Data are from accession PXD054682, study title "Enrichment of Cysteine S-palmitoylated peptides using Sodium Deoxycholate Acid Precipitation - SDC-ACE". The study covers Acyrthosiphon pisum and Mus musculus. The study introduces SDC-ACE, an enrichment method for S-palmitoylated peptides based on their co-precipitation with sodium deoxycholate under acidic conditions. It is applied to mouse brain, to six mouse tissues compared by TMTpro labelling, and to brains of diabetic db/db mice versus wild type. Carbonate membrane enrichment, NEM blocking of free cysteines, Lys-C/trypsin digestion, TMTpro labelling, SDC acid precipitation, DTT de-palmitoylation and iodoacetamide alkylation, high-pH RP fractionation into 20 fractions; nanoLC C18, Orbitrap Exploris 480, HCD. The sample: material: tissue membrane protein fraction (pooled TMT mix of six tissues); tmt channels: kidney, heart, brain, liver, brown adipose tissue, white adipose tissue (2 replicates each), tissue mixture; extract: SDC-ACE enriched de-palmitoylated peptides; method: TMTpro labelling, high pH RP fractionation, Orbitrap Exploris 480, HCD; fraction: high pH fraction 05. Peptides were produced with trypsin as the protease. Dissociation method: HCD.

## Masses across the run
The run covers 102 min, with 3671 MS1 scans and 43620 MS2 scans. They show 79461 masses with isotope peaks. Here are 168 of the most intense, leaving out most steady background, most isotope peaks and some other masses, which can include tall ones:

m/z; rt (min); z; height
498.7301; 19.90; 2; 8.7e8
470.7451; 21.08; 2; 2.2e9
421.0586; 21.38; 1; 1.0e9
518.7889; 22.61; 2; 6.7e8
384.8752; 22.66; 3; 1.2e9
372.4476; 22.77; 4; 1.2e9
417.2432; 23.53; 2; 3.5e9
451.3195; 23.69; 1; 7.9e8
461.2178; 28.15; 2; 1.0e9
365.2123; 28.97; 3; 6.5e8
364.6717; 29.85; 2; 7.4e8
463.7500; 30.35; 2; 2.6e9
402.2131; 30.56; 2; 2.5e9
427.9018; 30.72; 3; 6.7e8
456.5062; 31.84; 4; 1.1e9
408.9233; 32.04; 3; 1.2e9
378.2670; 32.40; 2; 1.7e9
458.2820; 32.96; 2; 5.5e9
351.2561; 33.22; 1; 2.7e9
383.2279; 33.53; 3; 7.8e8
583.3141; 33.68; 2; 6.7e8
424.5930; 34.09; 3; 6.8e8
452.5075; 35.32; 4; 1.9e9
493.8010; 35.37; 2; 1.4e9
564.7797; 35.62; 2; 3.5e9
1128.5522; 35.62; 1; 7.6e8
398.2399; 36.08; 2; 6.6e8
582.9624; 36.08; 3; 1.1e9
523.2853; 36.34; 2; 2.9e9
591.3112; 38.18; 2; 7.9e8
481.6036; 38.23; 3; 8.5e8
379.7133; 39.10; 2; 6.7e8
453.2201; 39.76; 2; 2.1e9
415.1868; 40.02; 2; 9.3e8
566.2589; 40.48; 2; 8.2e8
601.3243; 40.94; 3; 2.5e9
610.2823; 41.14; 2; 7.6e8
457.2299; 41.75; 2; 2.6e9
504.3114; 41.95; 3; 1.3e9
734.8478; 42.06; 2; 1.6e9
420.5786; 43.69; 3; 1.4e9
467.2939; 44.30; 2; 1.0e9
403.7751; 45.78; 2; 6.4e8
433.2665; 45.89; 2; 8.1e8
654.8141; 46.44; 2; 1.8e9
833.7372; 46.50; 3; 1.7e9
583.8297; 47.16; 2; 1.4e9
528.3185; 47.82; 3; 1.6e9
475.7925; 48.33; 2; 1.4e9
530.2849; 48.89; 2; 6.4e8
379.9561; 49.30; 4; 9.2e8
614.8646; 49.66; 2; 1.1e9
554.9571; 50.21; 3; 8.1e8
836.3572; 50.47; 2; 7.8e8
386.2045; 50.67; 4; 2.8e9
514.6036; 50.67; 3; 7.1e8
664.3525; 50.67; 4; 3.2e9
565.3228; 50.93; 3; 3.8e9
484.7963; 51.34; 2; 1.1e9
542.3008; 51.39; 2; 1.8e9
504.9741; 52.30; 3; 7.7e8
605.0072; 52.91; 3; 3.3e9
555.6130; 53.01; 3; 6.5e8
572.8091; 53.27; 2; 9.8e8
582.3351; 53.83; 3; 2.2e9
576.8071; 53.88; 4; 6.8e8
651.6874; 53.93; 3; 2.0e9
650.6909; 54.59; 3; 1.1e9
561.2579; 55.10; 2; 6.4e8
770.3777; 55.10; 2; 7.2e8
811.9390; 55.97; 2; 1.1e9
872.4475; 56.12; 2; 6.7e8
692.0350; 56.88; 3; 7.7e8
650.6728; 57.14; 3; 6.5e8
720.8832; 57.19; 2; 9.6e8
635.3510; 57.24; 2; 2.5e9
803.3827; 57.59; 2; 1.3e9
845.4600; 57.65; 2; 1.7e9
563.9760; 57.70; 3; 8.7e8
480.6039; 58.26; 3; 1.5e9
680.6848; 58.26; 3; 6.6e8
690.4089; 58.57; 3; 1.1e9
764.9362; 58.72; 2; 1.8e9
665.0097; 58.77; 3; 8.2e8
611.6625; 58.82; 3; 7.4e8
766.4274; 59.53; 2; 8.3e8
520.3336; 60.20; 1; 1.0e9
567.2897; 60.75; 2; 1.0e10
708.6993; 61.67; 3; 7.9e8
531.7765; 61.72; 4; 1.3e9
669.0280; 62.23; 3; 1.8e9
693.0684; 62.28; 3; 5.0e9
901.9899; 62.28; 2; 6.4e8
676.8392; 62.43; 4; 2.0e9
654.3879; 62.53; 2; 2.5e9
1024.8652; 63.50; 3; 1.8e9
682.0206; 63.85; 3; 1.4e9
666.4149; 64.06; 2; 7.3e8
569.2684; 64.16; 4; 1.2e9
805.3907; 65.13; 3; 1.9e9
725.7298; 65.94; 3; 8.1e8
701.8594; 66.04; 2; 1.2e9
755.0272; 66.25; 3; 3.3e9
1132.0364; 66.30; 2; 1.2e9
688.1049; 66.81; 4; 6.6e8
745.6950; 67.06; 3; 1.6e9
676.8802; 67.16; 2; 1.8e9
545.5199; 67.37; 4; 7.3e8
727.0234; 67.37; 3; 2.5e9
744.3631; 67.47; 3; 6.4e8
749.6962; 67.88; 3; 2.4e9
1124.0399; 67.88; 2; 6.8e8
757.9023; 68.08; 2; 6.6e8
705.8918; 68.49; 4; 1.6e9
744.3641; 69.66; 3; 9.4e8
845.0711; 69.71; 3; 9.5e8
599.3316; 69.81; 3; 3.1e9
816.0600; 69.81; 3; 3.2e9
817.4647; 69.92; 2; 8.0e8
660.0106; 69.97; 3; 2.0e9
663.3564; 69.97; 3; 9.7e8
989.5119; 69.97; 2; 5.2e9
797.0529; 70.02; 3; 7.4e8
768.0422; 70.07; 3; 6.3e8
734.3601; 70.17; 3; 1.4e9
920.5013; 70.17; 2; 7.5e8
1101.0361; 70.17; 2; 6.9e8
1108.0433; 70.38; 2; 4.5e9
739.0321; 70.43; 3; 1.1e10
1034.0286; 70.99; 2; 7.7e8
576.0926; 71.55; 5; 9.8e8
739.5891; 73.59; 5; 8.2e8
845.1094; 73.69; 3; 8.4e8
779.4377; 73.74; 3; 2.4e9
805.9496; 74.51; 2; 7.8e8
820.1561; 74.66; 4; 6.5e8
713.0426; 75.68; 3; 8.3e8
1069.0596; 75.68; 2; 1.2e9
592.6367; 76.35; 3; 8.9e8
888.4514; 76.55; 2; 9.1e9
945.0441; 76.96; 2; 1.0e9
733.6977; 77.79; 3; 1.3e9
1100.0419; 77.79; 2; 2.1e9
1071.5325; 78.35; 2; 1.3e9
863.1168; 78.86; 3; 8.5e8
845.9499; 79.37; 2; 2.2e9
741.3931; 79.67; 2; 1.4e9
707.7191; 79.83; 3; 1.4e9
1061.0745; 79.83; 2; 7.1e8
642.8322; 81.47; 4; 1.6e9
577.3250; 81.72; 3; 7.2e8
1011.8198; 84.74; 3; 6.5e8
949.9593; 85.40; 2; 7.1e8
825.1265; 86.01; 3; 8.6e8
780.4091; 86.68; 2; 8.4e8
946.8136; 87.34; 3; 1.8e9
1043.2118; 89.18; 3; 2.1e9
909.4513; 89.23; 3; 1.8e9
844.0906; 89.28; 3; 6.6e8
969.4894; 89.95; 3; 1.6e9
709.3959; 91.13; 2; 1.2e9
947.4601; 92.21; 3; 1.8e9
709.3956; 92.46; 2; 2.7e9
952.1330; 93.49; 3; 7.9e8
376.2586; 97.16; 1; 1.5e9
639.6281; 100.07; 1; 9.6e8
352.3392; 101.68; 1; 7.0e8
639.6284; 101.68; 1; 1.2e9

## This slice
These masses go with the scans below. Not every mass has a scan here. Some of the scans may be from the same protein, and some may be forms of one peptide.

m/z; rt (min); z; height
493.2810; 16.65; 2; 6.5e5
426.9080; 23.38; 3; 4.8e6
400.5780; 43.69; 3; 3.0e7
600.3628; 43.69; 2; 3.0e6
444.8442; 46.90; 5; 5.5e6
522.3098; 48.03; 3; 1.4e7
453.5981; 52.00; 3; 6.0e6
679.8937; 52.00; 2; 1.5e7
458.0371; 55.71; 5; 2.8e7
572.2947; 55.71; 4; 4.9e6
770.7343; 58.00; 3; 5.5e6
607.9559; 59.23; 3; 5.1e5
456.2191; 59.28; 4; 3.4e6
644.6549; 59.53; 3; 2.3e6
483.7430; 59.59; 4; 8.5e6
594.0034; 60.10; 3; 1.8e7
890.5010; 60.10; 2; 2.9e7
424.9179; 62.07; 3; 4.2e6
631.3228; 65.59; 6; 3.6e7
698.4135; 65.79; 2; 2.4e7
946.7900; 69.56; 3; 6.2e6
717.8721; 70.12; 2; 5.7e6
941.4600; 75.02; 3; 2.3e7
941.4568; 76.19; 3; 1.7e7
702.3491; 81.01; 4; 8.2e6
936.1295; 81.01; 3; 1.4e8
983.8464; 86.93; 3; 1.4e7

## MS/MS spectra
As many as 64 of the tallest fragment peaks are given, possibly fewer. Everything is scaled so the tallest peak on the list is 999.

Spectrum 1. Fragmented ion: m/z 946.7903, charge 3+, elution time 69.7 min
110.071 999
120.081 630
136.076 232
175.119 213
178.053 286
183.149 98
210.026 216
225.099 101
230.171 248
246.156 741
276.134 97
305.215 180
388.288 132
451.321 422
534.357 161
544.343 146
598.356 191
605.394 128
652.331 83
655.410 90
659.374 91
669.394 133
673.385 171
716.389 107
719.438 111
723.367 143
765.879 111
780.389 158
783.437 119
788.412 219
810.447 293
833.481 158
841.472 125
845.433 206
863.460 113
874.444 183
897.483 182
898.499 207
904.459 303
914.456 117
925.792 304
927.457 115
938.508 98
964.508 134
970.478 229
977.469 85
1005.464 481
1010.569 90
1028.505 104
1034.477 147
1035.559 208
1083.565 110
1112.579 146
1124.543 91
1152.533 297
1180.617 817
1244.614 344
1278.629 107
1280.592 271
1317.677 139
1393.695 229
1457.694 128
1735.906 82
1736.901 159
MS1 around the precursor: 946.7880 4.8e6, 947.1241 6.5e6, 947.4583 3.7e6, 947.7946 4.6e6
What each peak is: imm(H) 110.071; y11-CH4SO 1180.617; y2 246.156; imm(F) 120.081; y11 1244.614; y8-CH4SO 810.447; y9-CH4SO 970.478; b12-CH4SO 1393.695; y1 175.119; y8 874.444; intact tag 305.215; b5 780.389; y9 1034.477; b4 723.367; y12-CH4SO 1317.677; b7-CH4SO 964.508; b12 1457.694; b6 927.457; b6-CH4SO 863.460; y10-CH4SO 1083.565; b5-CH4SO 716.389; b7 1028.505; int(AGF) 276.134; b4-CH4SO 659.374; b3 652.331
Putative peptide: [+304.2071]-M[+15.9949]EAAGFTVSGADHPIC[+57.0215]PVM[+15.9949]LGDAR [probable, 90%]

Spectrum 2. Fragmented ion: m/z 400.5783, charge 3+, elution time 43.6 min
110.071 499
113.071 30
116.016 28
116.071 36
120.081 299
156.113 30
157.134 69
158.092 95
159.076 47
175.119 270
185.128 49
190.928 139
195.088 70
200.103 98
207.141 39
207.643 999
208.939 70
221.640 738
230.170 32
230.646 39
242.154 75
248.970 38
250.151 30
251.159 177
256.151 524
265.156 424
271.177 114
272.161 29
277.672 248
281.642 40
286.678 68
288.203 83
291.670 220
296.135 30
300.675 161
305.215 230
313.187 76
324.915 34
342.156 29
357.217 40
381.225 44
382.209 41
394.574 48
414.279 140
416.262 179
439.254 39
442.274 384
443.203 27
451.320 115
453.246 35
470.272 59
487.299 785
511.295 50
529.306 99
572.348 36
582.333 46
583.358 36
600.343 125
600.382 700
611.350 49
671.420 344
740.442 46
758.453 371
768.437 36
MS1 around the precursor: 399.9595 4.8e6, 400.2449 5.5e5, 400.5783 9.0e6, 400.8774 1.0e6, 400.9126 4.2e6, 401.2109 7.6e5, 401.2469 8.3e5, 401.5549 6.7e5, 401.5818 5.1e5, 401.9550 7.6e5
What each peak is: y4 487.299; b1^2+ 221.640; y5 600.382; b2-H2O^2+ 256.151; imm(H) 110.071; b2^2+ 265.156; b1 442.274; y7 758.453; y6 671.420; y1 175.119; intact tag 305.215; b3-H2O^2+ 291.670; y3 416.262; b3^2+ 300.675; a1 414.279; b3 600.343; y2-NH3 271.177; b2 529.306; int(AQ) 200.103; y1-NH3 158.092; y2 288.203; int(LAQ) 313.187; int(AL-CO) 157.134; y4-NH3 470.272; b2-H2O 511.295; int(AL) 185.128; parent-H2O^3+ 394.574; int(SA) 159.076; b3-H2O 582.333; y7-H2O 740.442; b4^2+ 357.217; y5-NH3 583.358; a3 572.348; int(SAL) 272.161
Putative peptide: [+304.2071]-HSALAQLR [confident, 99%]

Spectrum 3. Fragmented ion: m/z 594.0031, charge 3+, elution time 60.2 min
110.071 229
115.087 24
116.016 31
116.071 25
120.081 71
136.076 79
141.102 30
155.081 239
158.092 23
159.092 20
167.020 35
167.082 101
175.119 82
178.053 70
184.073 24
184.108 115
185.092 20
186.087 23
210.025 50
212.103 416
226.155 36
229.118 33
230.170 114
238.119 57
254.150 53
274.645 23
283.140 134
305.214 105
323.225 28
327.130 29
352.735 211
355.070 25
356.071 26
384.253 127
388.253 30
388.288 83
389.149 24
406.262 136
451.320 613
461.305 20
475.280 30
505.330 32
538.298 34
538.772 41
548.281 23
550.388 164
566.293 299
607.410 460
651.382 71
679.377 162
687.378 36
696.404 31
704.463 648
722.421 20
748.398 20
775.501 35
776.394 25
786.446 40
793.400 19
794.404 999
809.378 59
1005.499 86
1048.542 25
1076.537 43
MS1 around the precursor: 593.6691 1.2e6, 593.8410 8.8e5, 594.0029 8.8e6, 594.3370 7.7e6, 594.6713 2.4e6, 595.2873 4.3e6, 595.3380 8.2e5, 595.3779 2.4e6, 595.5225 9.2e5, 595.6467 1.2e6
What each peak is: b4 794.404; y4 704.463; y1 451.320; y3 607.410; int(PN) 212.103; b2 566.293; int(PG) 155.081; y4^2+ 352.735; y2 550.388; b3 679.377; b1 406.262; int(PNA) 283.140; int(PN-CO) 184.108; intact tag 305.214; b6 1005.499; a3 651.382; int(PGV) 254.150; b7 1076.537; y5 775.501; a2 538.298; int(LD) 229.118; y5^2+ 388.253; int(DPN) 327.130; b4-H2O 776.394; a7 1048.542; int(C[+57.0215]LD) 389.149; b2-H2O 548.281; int(NA-CO) 158.092; int(NA) 186.087
Putative peptide: [+304.2071]-TC[+57.0215]LDPNAPGVK[+304.2071] [confident, 99%]

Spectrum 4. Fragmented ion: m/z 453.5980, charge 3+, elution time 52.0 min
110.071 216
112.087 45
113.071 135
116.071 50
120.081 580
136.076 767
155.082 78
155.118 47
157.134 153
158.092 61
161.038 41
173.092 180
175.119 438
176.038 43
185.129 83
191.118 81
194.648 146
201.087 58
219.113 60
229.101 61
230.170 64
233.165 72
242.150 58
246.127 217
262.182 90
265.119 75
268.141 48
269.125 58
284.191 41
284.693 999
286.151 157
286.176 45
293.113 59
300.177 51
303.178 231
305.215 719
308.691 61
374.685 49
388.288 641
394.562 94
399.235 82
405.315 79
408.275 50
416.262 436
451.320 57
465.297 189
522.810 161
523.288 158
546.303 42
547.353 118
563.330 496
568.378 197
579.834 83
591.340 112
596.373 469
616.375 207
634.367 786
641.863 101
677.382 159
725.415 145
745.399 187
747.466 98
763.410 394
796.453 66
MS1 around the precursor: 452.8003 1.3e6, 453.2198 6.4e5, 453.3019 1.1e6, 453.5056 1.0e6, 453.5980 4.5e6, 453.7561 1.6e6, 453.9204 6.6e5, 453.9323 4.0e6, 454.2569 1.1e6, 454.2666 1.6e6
What each peak is: y5 634.367; imm(Y) 136.076; intact tag 305.215; imm(F) 120.081; y4 563.330; b2 596.373; y1 175.119; y3 416.262; y6 763.410; y2 303.178; a2 568.378; y6-H2O 745.399; int(EA-CO) 173.092; y2-NH3 286.151; b3 725.415; y3-NH3 399.235; int(AF-CO) 191.118; a1 405.315; int(YE-CO) 265.119; b4 796.453; y1-NH3 158.092; int(AF) 219.113; int(YE) 293.113; int(EA) 201.087; int(LQ) 242.150; imm(R-NH3) 112.087; y4-NH3 546.303
Putative peptide: K[+304.2071]YEAFLQR [probable, 95%]

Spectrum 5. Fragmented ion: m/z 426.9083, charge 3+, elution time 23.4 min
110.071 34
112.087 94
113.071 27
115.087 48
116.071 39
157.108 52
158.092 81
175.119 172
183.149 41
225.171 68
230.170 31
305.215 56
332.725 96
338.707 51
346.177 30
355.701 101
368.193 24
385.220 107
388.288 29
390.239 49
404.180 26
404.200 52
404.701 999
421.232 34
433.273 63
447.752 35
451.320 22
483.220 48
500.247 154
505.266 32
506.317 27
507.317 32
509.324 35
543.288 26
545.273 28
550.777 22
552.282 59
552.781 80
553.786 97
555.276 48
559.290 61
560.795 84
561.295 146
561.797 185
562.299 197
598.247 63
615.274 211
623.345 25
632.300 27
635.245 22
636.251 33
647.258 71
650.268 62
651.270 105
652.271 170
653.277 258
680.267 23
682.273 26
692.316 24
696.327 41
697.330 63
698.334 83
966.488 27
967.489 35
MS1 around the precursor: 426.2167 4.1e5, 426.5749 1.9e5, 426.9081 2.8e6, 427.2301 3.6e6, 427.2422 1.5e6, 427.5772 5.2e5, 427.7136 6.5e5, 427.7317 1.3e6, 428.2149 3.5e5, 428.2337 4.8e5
What each peak is: b5 615.274; y1 175.119; b4 500.247; b3 385.220; y3^2+ 332.725; imm(R-NH3) 112.087; y1-NH3 158.092; b5-NH3 598.247; intact tag 305.215; y1-H2O 157.108; y4^2+ 390.239; b4-NH3 483.220; y5^2+ 447.752; parent-NH3^3+ 421.232; y6^2+ 505.266; b3-NH3 368.193
Putative peptide: RIDDDK[+304.2071]GR [confident, 99%]

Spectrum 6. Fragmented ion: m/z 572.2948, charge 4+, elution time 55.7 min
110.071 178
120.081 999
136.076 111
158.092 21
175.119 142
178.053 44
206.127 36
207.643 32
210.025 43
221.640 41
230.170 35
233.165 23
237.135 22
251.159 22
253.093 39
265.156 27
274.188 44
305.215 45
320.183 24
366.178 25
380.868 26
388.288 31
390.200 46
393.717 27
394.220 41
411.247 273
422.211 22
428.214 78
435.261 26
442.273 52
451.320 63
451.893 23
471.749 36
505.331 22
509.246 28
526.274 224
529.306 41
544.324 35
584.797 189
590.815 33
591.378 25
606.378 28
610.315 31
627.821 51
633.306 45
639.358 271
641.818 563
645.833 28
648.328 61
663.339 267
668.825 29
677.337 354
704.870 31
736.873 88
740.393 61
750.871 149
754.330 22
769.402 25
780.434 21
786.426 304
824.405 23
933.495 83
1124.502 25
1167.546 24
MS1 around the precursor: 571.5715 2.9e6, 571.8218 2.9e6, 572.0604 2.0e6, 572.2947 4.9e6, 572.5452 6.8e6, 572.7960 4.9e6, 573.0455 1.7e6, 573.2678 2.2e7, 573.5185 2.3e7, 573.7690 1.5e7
What each peak is: imm(F) 120.081; b8^2+ 641.818; b9^2+ 677.337; y6 786.426; y3 411.247; y5 639.358; y4 526.274; b7^2+ 584.797; imm(H) 110.071; b10^2+ 750.871; y1 175.119; y7 933.495; b8^3+ 428.214; b1 442.273; b7^3+ 390.200; intact tag 305.215; b8-NH3^2+ 633.306; y2 274.188; y3-NH3 394.220; b2 529.306; b1^2+ 221.640; int(DH) 253.093; y3^2+ 206.127; b5^2+ 471.749; b9-NH3^2+ 668.825; y4-NH3 509.246; y6^2+ 393.717; b2^2+ 265.156; y6-NH3 769.402; int(LDH) 366.178; y5^2+ 320.183; b9^3+ 451.893; b11^2+ 824.405; int(HV) 237.135; int(PRC[+57.0215]PEN) 754.330; y1-NH3 158.092
Putative peptide: [+304.2071]-HSPRC[+57.0215]PENAFFLDHVR [confident, 99%]

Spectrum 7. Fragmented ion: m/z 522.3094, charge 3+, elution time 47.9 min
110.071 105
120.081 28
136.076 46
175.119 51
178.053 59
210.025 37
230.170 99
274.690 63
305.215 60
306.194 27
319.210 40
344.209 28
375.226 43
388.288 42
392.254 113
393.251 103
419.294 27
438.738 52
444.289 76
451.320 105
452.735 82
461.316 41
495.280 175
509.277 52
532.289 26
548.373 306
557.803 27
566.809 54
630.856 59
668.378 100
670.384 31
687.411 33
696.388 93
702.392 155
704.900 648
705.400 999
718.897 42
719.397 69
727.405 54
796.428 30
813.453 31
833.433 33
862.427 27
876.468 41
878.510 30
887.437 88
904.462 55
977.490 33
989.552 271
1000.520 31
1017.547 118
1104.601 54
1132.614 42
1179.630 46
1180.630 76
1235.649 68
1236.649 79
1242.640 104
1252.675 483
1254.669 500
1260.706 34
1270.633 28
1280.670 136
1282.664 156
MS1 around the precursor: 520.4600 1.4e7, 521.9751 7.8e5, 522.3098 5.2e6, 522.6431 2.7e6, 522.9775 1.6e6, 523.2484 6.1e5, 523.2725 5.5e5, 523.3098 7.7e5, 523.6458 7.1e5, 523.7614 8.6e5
What each peak is: y2 548.373; a6 989.552; b6 1017.547; y1 451.320; b5-NH3 887.437; b5^2+ 452.735; y2^2+ 274.690; intact tag 305.215; b5 904.462; y7 1104.601; b4-NH3 727.405; b6^2+ 509.277; a5 876.468; b1 461.316; b3 687.411; b6-NH3 1000.520; b3-NH3 670.384; y5 878.510; b3^2+ 344.209; b7^2+ 557.803
Putative peptide: [+304.2071]-RPEGC[+57.0215]LPK[+304.2071] [confident, 99%]

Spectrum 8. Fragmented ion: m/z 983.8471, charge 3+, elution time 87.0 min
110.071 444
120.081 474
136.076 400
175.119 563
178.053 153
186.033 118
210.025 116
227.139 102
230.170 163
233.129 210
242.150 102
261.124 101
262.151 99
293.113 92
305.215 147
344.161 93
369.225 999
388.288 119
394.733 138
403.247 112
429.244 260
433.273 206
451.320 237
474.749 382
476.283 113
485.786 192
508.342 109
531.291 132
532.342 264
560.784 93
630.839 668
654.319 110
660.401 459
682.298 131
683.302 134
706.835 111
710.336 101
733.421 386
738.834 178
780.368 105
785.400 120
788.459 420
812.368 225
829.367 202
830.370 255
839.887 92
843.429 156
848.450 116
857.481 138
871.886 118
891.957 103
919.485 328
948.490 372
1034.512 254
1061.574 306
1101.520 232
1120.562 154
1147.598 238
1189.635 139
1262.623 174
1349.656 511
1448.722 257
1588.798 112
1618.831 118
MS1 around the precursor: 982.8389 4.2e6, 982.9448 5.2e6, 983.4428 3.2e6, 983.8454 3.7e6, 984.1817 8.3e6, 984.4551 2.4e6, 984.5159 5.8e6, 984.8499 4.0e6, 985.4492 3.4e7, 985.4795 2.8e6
What each peak is: y1 175.119; y13 1349.656; b3 660.401; b4 788.459; y7 733.421; b5 948.490; y9 919.485; b6 1061.574; b2 532.342; y14 1448.722; y10 1034.512; y11 1147.598; b1 433.273; y12 1262.623; intact tag 305.215; b7 1189.635; y16 1618.831; y8 848.450; y4 476.283; int(AGL) 242.150; y2 262.151
Putative peptide: [+304.2071]-QVQQC[+57.0215]LQAAGLVSDLDADSGLTLSR [confident, 99%]

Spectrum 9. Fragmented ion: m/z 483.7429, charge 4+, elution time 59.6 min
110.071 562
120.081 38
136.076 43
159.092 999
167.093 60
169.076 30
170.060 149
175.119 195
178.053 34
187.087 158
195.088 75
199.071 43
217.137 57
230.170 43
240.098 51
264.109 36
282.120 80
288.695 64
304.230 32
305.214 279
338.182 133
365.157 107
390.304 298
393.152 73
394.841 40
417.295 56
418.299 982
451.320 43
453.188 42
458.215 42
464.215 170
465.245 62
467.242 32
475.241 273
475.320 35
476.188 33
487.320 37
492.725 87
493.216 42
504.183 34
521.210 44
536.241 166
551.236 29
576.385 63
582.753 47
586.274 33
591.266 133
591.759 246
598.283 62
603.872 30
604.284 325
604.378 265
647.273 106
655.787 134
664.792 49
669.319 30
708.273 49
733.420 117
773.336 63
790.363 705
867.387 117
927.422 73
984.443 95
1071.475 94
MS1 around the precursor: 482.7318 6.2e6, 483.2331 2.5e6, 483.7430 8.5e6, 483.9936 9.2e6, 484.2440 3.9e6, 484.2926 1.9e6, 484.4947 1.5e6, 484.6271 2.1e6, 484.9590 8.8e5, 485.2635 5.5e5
What each peak is: imm(W) 159.092; b1 418.299; y5 790.363; imm(H) 110.071; y4 604.284; a1 390.304; intact tag 305.214; y3 475.241; b2 604.378; y9-NH3^2+ 591.759; y1 175.119; y6^2+ 464.215; y8^2+ 536.241; y10-H2O^2+ 655.787; y9-H2O^2+ 591.266; y2 338.182; b3 733.420; y7 984.443; y8 1071.475; y7^2+ 492.725; int(SGH) 282.120; int(GH) 195.088; y6 927.422; y5-NH3 773.336; a2 576.385; int(GH-CO) 167.093; y10^2+ 664.792; imm(Y) 136.076; y3-NH3 458.215; int(HWE) 453.188; int(SGH-H2O) 264.109; y4-H2O 586.274
Putative peptide: [+304.2071]-LWEQSGHWEHYR [confident, 99%]

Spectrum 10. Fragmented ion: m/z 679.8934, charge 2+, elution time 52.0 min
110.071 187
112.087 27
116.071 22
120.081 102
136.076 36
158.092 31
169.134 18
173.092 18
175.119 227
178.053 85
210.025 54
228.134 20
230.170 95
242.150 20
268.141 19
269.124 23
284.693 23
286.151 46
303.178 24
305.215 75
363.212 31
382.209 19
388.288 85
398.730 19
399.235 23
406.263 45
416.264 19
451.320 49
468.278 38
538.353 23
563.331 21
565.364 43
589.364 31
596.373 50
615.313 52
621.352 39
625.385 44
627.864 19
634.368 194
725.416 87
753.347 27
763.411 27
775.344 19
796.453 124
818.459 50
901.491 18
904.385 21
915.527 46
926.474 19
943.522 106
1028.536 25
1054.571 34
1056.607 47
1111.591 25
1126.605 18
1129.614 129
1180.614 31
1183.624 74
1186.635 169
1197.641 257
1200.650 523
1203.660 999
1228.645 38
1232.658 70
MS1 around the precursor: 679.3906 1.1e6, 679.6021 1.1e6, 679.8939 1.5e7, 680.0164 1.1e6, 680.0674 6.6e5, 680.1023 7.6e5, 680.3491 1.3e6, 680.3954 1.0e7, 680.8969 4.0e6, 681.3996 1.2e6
The same neutral mass as scan 4, in a different charge state and at about the same time. Shared peaks include scan 4's b3, b4, y1, y2, y3, y4, y5 and y6.
What each peak is: y1 175.119; y5 634.368; b4 796.453; b5 943.522; imm(F) 120.081; b3 725.416; intact tag 305.215; b2 596.373; b6 1056.607; a5 915.527; y2-NH3 286.151; imm(Y) 136.076; y1-NH3 158.092; imm(R-NH3) 112.087; y6 763.411; y2 303.178; y3-NH3 399.235; y4 563.331; y7 926.474; y6^2+ 382.209; y3 416.264; b4^2+ 398.730
Putative peptide: K[+304.2071]YEAFLQR [probable, 85%]; [+304.2071]-KYEAFLQR [unlikely, 10%]
The doubt is over which residue is modified.

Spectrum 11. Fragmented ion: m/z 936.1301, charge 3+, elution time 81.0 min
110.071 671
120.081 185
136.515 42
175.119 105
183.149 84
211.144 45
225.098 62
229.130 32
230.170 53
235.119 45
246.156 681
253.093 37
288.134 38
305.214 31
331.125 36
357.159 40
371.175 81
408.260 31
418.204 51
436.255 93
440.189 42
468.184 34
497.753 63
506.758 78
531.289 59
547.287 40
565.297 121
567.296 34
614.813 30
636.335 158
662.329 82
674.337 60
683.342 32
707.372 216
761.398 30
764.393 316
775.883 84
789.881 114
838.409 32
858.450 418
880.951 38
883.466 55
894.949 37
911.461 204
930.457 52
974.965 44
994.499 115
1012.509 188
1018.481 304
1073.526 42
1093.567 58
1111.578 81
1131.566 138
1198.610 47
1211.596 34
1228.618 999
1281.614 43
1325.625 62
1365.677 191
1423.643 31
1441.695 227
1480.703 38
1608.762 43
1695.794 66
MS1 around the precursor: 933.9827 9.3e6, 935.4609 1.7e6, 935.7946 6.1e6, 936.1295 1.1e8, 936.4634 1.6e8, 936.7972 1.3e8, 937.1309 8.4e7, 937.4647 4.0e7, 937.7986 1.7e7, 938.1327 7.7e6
What each peak is: y11 1228.618; y2 246.156; imm(H) 110.071; y8 858.450; b5 764.393; y9 1018.481; b12 1441.695; b4 707.372; b6 911.461; y12 1365.677; b7 1012.509; imm(F) 120.081; b3 636.335; y10 1131.566; b2 565.297; b7-H2O 994.499; b13^2+ 789.881; y1 175.119; b1 436.255; int(PI-CO) 183.149; y6 662.329; b8 1111.578; int(PIC[+57.0215]) 371.175; y16 1695.794; int(DH-CO) 225.098; y12-H2O^2+ 674.337; y5 531.289; b8-H2O 1093.567; a6 883.466; parent-NH3^3+ 930.457; y4 418.204; b9 1198.610; int(PI) 211.144; int(HP) 235.119; b16^2+ 974.965; y15 1608.762; b2-H2O 547.287; int(C[+57.0215]PV) 357.159; y13 1480.703; int(DH) 253.093; b15^2+ 894.949; int(SGAD) 331.125; int(PIC[+57.0215]PV) 567.296; y11-NH3 1211.596; y12^2+ 683.342; y2-NH3 229.130; b14^2+ 838.409; a1 408.260; intact tag 305.214; y7 761.398; y11^2+ 614.813
Putative peptide: [+304.2071]-MEAAGFTVSGADHPIC[+57.0215]PVMLGDAR [confident, 99%]

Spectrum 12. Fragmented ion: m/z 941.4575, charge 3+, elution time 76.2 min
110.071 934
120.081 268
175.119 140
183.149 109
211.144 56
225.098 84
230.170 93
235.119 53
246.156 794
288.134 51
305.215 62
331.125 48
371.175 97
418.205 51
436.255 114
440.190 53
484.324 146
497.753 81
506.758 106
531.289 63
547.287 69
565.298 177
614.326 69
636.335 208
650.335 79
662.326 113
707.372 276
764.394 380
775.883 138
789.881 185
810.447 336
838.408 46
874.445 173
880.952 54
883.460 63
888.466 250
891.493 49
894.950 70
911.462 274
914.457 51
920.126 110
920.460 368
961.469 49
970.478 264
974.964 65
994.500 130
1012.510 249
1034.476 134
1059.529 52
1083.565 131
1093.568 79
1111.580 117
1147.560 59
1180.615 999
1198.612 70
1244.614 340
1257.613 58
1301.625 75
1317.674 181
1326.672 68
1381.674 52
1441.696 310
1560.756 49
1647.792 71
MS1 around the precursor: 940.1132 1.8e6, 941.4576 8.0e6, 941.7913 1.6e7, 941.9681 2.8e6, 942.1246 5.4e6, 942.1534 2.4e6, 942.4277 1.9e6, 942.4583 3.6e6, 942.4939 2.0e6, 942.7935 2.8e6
Against scan 1, this peptide measures about 16.00 Da lighter. The peaks in common include scan 1's y1, y2, y8, y9 and y11. Moved by the same mass: that scan's b3 to 636.335, b4 to 707.372, b5 to 764.394, b6 to 911.462, b7 to 1012.510.
What each peak is: y11-CH4SO 1180.615; imm(H) 110.071; y2 246.156; b5 764.394; y11 1244.614; y8-CH4SO 810.447; b12 1441.696; b4 707.372; b6 911.462; imm(F) 120.081; y9-CH4SO 970.478; b7 1012.510; b3 636.335; b13^2+ 789.881; y12-CH4SO 1317.674; b2 565.298; y8 874.445; y1 175.119; y9 1034.476; y10-CH4SO 1083.565; b7-H2O 994.500; b8 1111.580; b1 436.255; parent-CH4SO^3+ 920.126; int(PI-CO) 183.149; int(PIC[+57.0215]) 371.175; b8-H2O 1093.568; y16-CH4SO 1647.792; b15^2+ 894.950; b9 1198.612; y6-CH4SO 614.326; b2-H2O 547.287; b11 1326.672; b16^2+ 974.964; y5 531.289; intact tag 305.215; y10 1147.560; int(PI) 211.144; int(HP) 235.119; y12 1381.674; y4 418.205; b13-H2O 1560.756; int(SGAD) 331.125; b14^2+ 838.408
Putative peptide: [+304.2071]-MEAAGFTVSGADHPIC[+57.0215]PVM[+15.9949]LGDAR [confident, 98%]

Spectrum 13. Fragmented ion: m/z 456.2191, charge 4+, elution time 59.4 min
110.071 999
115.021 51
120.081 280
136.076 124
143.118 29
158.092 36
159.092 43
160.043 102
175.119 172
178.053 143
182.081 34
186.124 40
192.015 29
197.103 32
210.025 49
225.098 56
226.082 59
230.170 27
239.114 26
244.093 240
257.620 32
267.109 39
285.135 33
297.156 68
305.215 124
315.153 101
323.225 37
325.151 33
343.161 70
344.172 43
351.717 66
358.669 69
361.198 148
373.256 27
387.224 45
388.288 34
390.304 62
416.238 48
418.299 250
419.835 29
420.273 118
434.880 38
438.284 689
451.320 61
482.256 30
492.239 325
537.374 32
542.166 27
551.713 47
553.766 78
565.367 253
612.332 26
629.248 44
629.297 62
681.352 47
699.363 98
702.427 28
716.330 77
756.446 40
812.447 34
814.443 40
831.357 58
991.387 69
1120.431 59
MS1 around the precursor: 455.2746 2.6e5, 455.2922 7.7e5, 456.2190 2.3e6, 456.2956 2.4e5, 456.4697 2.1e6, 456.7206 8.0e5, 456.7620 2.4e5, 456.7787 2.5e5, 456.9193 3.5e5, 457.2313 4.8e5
What each peak is: imm(H) 110.071; y3 492.239; imm(F) 120.081; b2 565.367; b1 418.299; y1 175.119; y2 361.198; intact tag 305.215; y4^2+ 315.153; b6^2+ 553.766; y5 716.330; y7 991.387; y5^2+ 358.669; b3^2+ 351.717; y4 629.297; a1 390.304; y8 1120.431; y6 831.357; int(SH) 225.098; b4^2+ 416.238; y8-H2O^2+ 551.713; y9^2+ 629.248; y2-NH3 344.172; imm(W) 159.092; int(HE) 267.109; y1-NH3 158.092; int(FH) 285.135; int(SH-CO) 197.103; a2 537.374; y9^3+ 419.835; b3 702.427; int(HEC[+57.0215]D) 542.166; int(HE-CO) 239.114
Putative peptide: [+304.2071]-LFHEC[+57.0215]DSHMWR [confident, 99%]

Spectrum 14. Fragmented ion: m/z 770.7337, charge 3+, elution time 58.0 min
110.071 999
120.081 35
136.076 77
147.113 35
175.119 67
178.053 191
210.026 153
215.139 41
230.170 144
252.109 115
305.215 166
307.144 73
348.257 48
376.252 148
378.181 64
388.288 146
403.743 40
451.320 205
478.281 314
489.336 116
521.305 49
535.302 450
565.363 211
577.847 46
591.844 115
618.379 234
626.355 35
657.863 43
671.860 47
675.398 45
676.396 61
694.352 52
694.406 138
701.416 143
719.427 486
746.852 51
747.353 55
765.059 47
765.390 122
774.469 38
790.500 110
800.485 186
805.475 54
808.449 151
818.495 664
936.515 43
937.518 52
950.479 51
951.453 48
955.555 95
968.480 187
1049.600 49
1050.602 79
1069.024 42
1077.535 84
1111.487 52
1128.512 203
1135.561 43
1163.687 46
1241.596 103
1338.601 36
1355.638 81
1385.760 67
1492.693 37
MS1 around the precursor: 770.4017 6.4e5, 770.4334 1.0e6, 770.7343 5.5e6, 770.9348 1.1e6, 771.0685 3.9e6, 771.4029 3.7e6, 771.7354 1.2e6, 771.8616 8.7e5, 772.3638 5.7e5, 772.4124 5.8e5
What each peak is: imm(H) 110.071; b5 818.495; b4 719.427; b7^2+ 535.302; b6^2+ 478.281; b3 618.379; y2 565.363; y1 451.320; y6 1128.512; y5 968.480; b5-H2O 800.485; intact tag 305.215; y4 808.449; b1 376.252; b4-H2O 701.416; y3 694.406; parent-NH3^3+ isotope 765.390; b2 489.336; int(HN) 252.109; b8^2+ 591.844; a5 790.500; y7 1241.596; b6 955.555; y8 1355.638; y3-H2O 676.396; y9^2+ isotope 747.353; y6-NH3 1111.487; y9^2+ 746.852; y5-NH3 951.453; a1 348.257; parent-NH3^3+ 765.059; b9^2+ 671.860; y9 1492.693; y8-NH3 1338.601
Putative peptide: [+304.2071]-AIETVHNLC[+57.0215]C[+57.0215]NENK[+304.2071] [confident, 99%]

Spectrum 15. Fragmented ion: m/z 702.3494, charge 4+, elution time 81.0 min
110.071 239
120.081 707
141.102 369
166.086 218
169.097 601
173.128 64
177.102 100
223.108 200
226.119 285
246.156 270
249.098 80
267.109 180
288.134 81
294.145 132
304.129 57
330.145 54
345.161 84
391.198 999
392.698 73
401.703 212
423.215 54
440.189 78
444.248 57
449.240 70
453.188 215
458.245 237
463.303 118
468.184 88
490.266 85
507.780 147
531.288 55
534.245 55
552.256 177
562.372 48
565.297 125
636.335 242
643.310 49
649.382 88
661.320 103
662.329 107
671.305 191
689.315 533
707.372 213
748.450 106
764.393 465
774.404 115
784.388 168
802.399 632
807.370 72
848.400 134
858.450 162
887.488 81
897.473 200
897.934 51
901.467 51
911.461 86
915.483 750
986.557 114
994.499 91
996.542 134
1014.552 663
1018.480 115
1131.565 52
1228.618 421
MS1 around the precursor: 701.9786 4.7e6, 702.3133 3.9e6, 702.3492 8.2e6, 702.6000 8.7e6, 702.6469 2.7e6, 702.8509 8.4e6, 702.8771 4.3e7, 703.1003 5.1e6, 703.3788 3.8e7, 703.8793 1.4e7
The same neutral mass as scan 11, in a different charge state and at about the same time. The peaks in common include that scan's b6, y2, y5, y6, y8, y9, y10 and y11.
What each peak is: imm(F) 120.081; b5 764.393; y11 1228.618; y2 246.156; b3 636.335; imm(H) 110.071; b4 707.372; y8 858.450; y16^2+ 848.400; b2 565.297; y9 1018.480; y6 662.329; b7-H2O 994.499; b6 911.461; y5 531.288; y10 1131.565; y17^2+ 897.934
Putative peptide: [+304.2071]-MEAAGFTVSGADHPIC[+57.0215]PVMLGDAR [confident, 99%]

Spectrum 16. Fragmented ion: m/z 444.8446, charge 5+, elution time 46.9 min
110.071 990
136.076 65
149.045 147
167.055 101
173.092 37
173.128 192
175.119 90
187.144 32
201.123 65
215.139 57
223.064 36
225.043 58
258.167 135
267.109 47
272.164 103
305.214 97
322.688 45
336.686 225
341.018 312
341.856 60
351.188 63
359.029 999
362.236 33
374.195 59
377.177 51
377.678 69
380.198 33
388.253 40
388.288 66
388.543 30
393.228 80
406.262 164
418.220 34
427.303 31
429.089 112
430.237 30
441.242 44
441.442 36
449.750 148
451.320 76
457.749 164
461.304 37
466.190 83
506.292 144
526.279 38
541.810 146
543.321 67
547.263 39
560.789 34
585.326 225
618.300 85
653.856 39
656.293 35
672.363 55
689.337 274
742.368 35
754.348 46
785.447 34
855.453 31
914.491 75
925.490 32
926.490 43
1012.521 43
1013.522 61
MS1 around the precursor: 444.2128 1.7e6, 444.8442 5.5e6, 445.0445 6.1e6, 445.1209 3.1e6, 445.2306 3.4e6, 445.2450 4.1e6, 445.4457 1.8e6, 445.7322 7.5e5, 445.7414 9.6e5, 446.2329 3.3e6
What each peak is: imm(H) 110.071; b3^2+ 336.686; y7^2+ 585.326; b1 406.262; b5^2+ 457.749; y4^2+ 449.750; y6^2+ 541.810; y5^2+ 506.292; b2^2+ 272.164; intact tag 305.214; y1 175.119; y3 466.190; b4^2+ 393.228; b5 914.491; b2 543.321; b6^3+ 351.188; b3 672.363; int(HE) 267.109; parent-H2O^5+ 441.242; y8^2+ 653.856; b6^2+ 526.279; parent-NH3^5+ 441.442; b7-H2O^2+ 560.789; b4 785.447; b7^3+ 380.198
Putative peptide: [+304.2071]-THELEHSAIK[+304.2071]C[+57.0215]MR [confident, 99%]

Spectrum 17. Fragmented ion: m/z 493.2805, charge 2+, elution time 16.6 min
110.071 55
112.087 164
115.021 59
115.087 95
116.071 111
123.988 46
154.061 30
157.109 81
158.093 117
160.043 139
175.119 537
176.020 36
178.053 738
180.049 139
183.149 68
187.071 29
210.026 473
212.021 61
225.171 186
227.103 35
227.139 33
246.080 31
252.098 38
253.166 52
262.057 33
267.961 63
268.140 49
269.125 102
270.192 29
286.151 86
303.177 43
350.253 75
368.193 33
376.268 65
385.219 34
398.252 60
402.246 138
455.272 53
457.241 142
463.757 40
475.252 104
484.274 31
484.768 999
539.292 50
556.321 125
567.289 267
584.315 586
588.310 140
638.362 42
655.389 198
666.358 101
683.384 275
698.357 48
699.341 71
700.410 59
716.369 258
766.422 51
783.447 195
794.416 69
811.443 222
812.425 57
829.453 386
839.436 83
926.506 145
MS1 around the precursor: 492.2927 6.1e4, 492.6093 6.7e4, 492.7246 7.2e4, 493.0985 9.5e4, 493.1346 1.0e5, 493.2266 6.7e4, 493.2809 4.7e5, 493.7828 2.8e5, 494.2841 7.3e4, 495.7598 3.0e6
What each peak is: parent-NH3^2+ 484.768; b5 584.315; y1 175.119; y7 829.453; b6 683.384; b5-NH3 567.289; b7 811.443; a6 655.389; a7 783.447; imm(R-NH3) 112.087; y3 402.246; a5 556.321; y1-NH3 158.093; b6-NH3 666.358; y2-NH3 286.151; y1-H2O 157.109; b7-NH3 794.416; y7-NH3 812.425; b4 455.272; y2 303.177; y3-NH3 385.219; parent-H2O^2+ 484.274
Putative peptide: RVAQEVQR [confident, 99%]

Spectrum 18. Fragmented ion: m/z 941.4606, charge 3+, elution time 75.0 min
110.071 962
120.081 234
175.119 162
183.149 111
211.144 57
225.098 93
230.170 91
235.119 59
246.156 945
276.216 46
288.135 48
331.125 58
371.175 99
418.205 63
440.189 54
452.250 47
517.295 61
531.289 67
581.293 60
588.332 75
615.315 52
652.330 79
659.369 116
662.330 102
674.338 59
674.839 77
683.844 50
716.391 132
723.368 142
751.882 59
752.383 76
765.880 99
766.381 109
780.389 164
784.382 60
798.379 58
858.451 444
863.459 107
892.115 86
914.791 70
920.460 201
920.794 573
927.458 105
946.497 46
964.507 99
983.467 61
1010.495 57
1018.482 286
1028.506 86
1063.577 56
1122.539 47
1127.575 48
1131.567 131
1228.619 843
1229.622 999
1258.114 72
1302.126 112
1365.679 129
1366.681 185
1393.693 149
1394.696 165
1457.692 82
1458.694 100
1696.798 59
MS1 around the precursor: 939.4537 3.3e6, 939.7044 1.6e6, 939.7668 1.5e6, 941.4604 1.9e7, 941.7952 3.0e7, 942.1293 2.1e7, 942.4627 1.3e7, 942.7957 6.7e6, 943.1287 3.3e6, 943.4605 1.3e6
The same precursor as scan 12. A modification may sit on another residue here, which would move the fragments between the two sites. Recurring here: that scan's y1, y2, y4 and y5.
What each peak is: y11 isotope 1229.622; imm(H) 110.071; y2 246.156; y11 1228.619; y8 858.451; y9 1018.482; imm(F) 120.081; y12 isotope 1366.681; b12-CH4SO isotope 1394.696; b5 780.389; y1 175.119; b12-CH4SO 1393.693; b4 723.368; b5-CH4SO 716.391; y10 1131.567; y12 1365.679; b4-CH4SO 659.369; int(PI-CO) 183.149; b6-CH4SO 863.459; b6 927.458; y6 662.330; b12 isotope 1458.694; int(PIC[+57.0215]) 371.175; b7-CH4SO 964.507; b7 1028.506; b12 1457.692; b3 652.330; y12-H2O^2+ isotope 674.839; b3-CH4SO 588.332; y5 531.289; y4 418.205; b2-CH4SO 517.295; b2 581.293; y12-H2O^2+ 674.338; int(HP) 235.119; int(SGAD) 331.125; b7-H2O 1010.495; int(PI) 211.144; b8-CH4SO 1063.577; b8 1127.575; b1 452.250
Putative peptide: [+304.2071]-M[+15.9949]EAAGFTVSGADHPIC[+57.0215]PVMLGDAR [confident, 99%]

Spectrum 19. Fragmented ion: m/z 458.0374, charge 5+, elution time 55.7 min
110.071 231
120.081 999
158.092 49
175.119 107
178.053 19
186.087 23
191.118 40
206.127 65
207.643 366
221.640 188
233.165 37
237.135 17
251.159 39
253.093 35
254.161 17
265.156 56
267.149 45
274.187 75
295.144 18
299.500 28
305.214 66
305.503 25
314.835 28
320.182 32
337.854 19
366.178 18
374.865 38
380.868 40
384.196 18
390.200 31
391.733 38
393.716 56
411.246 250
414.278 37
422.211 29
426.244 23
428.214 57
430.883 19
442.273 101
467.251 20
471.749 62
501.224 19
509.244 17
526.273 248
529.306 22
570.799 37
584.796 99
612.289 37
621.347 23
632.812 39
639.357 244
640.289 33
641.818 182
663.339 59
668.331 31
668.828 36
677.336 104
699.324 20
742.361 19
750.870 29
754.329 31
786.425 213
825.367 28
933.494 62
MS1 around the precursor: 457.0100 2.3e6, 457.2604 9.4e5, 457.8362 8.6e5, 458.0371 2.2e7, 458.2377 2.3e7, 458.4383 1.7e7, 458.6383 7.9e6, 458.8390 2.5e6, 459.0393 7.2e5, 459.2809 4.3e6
Same neutral mass as scan 6, at another charge and at about the same time. The peaks in common include that scan's y3, y3^2+, y4, y5, y5^2+, y6, y6^2+ and y7.
What each peak is: imm(F) 120.081; y3 411.246; y4 526.273; y5 639.357; imm(H) 110.071; y6 786.425; b1^2+ 221.640; b8^2+ 641.818; y1 175.119; b9^2+ 677.336; b1 442.273; b7^2+ 584.796; y2 274.187; intact tag 305.214; y3^2+ 206.127; y7 933.494; b5^2+ 471.749; b8^3+ 428.214; y6^2+ 393.716; b2^2+ 265.156; y1-NH3 158.092; int(FF-CO) 267.149; b8-H2O^2+ 632.812; b4^2+ 391.733; a1 414.278; b9-NH3^2+ 668.828; int(DH) 253.093; int(PRC[+57.0215]PE) 640.289; y5^2+ 320.182; int(PRC[+57.0215]PEN) 754.329; b9-H2O^2+ 668.331; b7^3+ 390.200; b10^2+ 750.870; b5^3+ 314.835; y5-H2O 621.347; int(NA) 186.087; b2 529.306; y7^2+ 467.251; int(SPRC[+57.0215]) 501.224; b10-NH3^2+ 742.361; int(LDH) 366.178; int(FF) 295.144; int(PR) 254.161; y4-NH3 509.244; int(HV) 237.135
Putative peptide: [+304.2071]-HSPRC[+57.0215]PENAFFLDHVR [confident, 99%]

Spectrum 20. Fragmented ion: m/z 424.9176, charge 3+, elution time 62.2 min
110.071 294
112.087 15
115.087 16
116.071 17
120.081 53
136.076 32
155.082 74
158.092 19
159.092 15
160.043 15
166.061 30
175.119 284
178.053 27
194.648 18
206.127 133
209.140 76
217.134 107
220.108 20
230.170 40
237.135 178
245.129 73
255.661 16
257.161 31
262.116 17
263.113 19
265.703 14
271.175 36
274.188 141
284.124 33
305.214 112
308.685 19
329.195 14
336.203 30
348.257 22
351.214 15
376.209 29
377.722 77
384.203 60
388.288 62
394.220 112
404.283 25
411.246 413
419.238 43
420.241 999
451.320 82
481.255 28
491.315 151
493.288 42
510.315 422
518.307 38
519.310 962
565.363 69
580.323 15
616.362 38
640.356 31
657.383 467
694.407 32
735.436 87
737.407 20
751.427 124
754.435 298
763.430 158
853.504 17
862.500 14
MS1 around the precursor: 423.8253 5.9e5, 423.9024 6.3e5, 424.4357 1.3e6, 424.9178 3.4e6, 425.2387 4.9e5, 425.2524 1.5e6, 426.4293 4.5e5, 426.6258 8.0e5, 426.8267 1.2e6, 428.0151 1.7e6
What each peak is: b1 420.241; b2 519.310; y5 657.383; y4 510.315; y3 411.246; y6 754.435; imm(H) 110.071; y1 175.119; int(VH) 237.135; b4 763.430; a2 491.315; y2 274.188; y3^2+ 206.127; y3-NH3 394.220; intact tag 305.214; int(PF-CO) 217.134; a4 735.436; y6^2+ 377.722; int(VH-CO) 209.140; int(PF) 245.129; int(FVH) 384.203; imm(F) 120.081; parent-NH3^3+ 419.238; y4-NH3 493.288; b3 616.362; y2-NH3 257.161; y5-NH3 640.356; int(VHV) 336.203; int(PFVH) 481.255; y6-NH3 737.407; y1-NH3 158.092; y7 853.504; y4^2+ 255.661; imm(R-NH3) 112.087; int(PFVHV) 580.323; b5 862.500; y5^2+ 329.195
Putative peptide: [+304.2071]-DVPFVHVR [confident, 99%]

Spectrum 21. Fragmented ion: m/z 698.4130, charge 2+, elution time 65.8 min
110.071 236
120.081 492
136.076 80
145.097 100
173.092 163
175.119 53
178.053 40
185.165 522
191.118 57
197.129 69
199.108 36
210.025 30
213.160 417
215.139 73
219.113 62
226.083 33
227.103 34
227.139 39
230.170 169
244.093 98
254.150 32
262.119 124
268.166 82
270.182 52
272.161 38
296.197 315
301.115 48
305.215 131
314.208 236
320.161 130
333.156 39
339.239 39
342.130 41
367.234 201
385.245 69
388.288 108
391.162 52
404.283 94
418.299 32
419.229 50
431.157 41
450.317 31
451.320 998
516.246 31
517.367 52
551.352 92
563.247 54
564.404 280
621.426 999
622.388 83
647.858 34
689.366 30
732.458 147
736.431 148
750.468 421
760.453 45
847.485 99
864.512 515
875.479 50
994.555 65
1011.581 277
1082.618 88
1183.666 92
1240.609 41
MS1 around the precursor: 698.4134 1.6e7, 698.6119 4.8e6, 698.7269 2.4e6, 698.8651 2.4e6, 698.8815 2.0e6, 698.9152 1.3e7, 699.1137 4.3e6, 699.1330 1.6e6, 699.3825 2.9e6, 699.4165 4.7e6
What each peak is: y3 621.426; y1 451.320; a2 185.165; y5 864.512; imm(F) 120.081; y4 750.468; b2 213.160; b3-H2O 296.197; y2 564.404; y6 1011.581; b3 314.208; b4-H2O 367.234; int(TA) 173.092; y4-H2O 732.458; intact tag 305.215; int(TAF) 320.161; int(FN) 262.119; int(TA-CO) 145.097; y5-NH3 847.485; int(NE) 244.093; y8 1183.666; y7 1082.618; int(IT) 215.139; b4 385.245; int(IT-H2O) 197.129; y6-NH3 994.555; int(AF) 219.113; int(AF-CO) 191.118; int(FNE) 391.162; int(NEG) 301.115; int(AFN) 333.156; int(NE-H2O) 226.083
Putative peptide: VITAFNEGLK[+304.2071] [confident, 99%]

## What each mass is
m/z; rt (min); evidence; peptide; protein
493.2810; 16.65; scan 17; RVAQEVQR; Nelfcd
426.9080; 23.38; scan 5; RIDDDK[+304.2071]GR; Phkb
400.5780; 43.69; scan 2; [+304.2071]-HSALAQLR; Gcat
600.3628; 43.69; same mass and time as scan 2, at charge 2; [+304.2071]-HSALAQLR; Gcat
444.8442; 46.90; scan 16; [+304.2071]-THELEHSAIK[+304.2071]C[+57.0215]MR; Phkb
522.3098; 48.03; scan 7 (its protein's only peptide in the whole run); [+304.2071]-RPEGC[+57.0215]LPK[+304.2071]; Agap3 (rests on one peptide)
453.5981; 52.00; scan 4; K[+304.2071]YEAFLQR; Myo1c
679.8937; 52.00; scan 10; K[+304.2071]YEAFLQR (site uncertain); Myo1c
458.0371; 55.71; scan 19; [+304.2071]-HSPRC[+57.0215]PENAFFLDHVR; Myo1c
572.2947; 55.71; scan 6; [+304.2071]-HSPRC[+57.0215]PENAFFLDHVR; Myo1c
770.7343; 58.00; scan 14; [+304.2071]-AIETVHNLC[+57.0215]C[+57.0215]NENK[+304.2071]; Nelfcd
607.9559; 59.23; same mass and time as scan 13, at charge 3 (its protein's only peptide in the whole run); [+304.2071]-LFHEC[+57.0215]DSHMWR; Xylt2 (rests on one peptide)
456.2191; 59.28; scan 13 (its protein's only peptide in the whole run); [+304.2071]-LFHEC[+57.0215]DSHMWR; Xylt2 (rests on one peptide)
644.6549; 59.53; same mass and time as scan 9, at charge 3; [+304.2071]-LWEQSGHWEHYR; Tars2
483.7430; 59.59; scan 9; [+304.2071]-LWEQSGHWEHYR; Tars2
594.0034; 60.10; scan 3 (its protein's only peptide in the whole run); [+304.2071]-TC[+57.0215]LDPNAPGVK[+304.2071]; Ppbp (rests on one peptide)
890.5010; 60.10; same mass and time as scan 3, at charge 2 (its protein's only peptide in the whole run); [+304.2071]-TC[+57.0215]LDPNAPGVK[+304.2071]; Ppbp (rests on one peptide)
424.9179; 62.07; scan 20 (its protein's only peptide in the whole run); [+304.2071]-DVPFVHVR; Neb (rests on one peptide)
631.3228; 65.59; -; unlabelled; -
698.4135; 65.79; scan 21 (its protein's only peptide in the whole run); VITAFNEGLK[+304.2071]; Hbb-b2 (or a close relative) (rests on one peptide)
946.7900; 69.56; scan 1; [+304.2071]-M[+15.9949]EAAGFTVSGADHPIC[+57.0215]PVM[+15.9949]LGDAR; Gcat
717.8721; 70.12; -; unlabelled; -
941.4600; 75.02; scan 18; [+304.2071]-M[+15.9949]EAAGFTVSGADHPIC[+57.0215]PVMLGDAR; Gcat
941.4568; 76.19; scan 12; [+304.2071]-MEAAGFTVSGADHPIC[+57.0215]PVM[+15.9949]LGDAR; Gcat
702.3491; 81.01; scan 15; [+304.2071]-MEAAGFTVSGADHPIC[+57.0215]PVMLGDAR; Gcat
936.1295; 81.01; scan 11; [+304.2071]-MEAAGFTVSGADHPIC[+57.0215]PVMLGDAR; Gcat
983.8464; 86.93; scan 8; [+304.2071]-QVQQC[+57.0215]LQAAGLVSDLDADSGLTLSR; Tars2

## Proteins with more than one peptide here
- Scans 1, 2, 11, 12, 15 and 18: 2 peptides of 2-amino-3-ketobutyrate coenzyme A ligase, mitochondrial (Gcat, O88986). These scans cover residues 18-25 and 331-354 of its 416 residues.
- Scans 4, 6, 10 and 19: 2 peptides of Unconventional myosin-Ic (Myo1c, Q9WTI7). These scans cover residues 667-674 and 798-813 of its 1063 residues.
- Scans 5 and 16: 2 peptides of Phosphorylase b kinase regulatory subunit beta (Phkb, Q7TSH2). These scans cover residues 95-115 of its 1085 residues.
- Scans 8 and 9: 2 peptides of Threonine--tRNA ligase, mitochondrial (Tars2, Q3UQ84). These scans cover residues 366-377 and 636-660 of its 723 residues.
- Scans 14 and 17: 2 peptides of Negative elongation factor D (Nelfcd, Q922L6). These scans cover residues 261-268 and 390-403 of its 591 residues.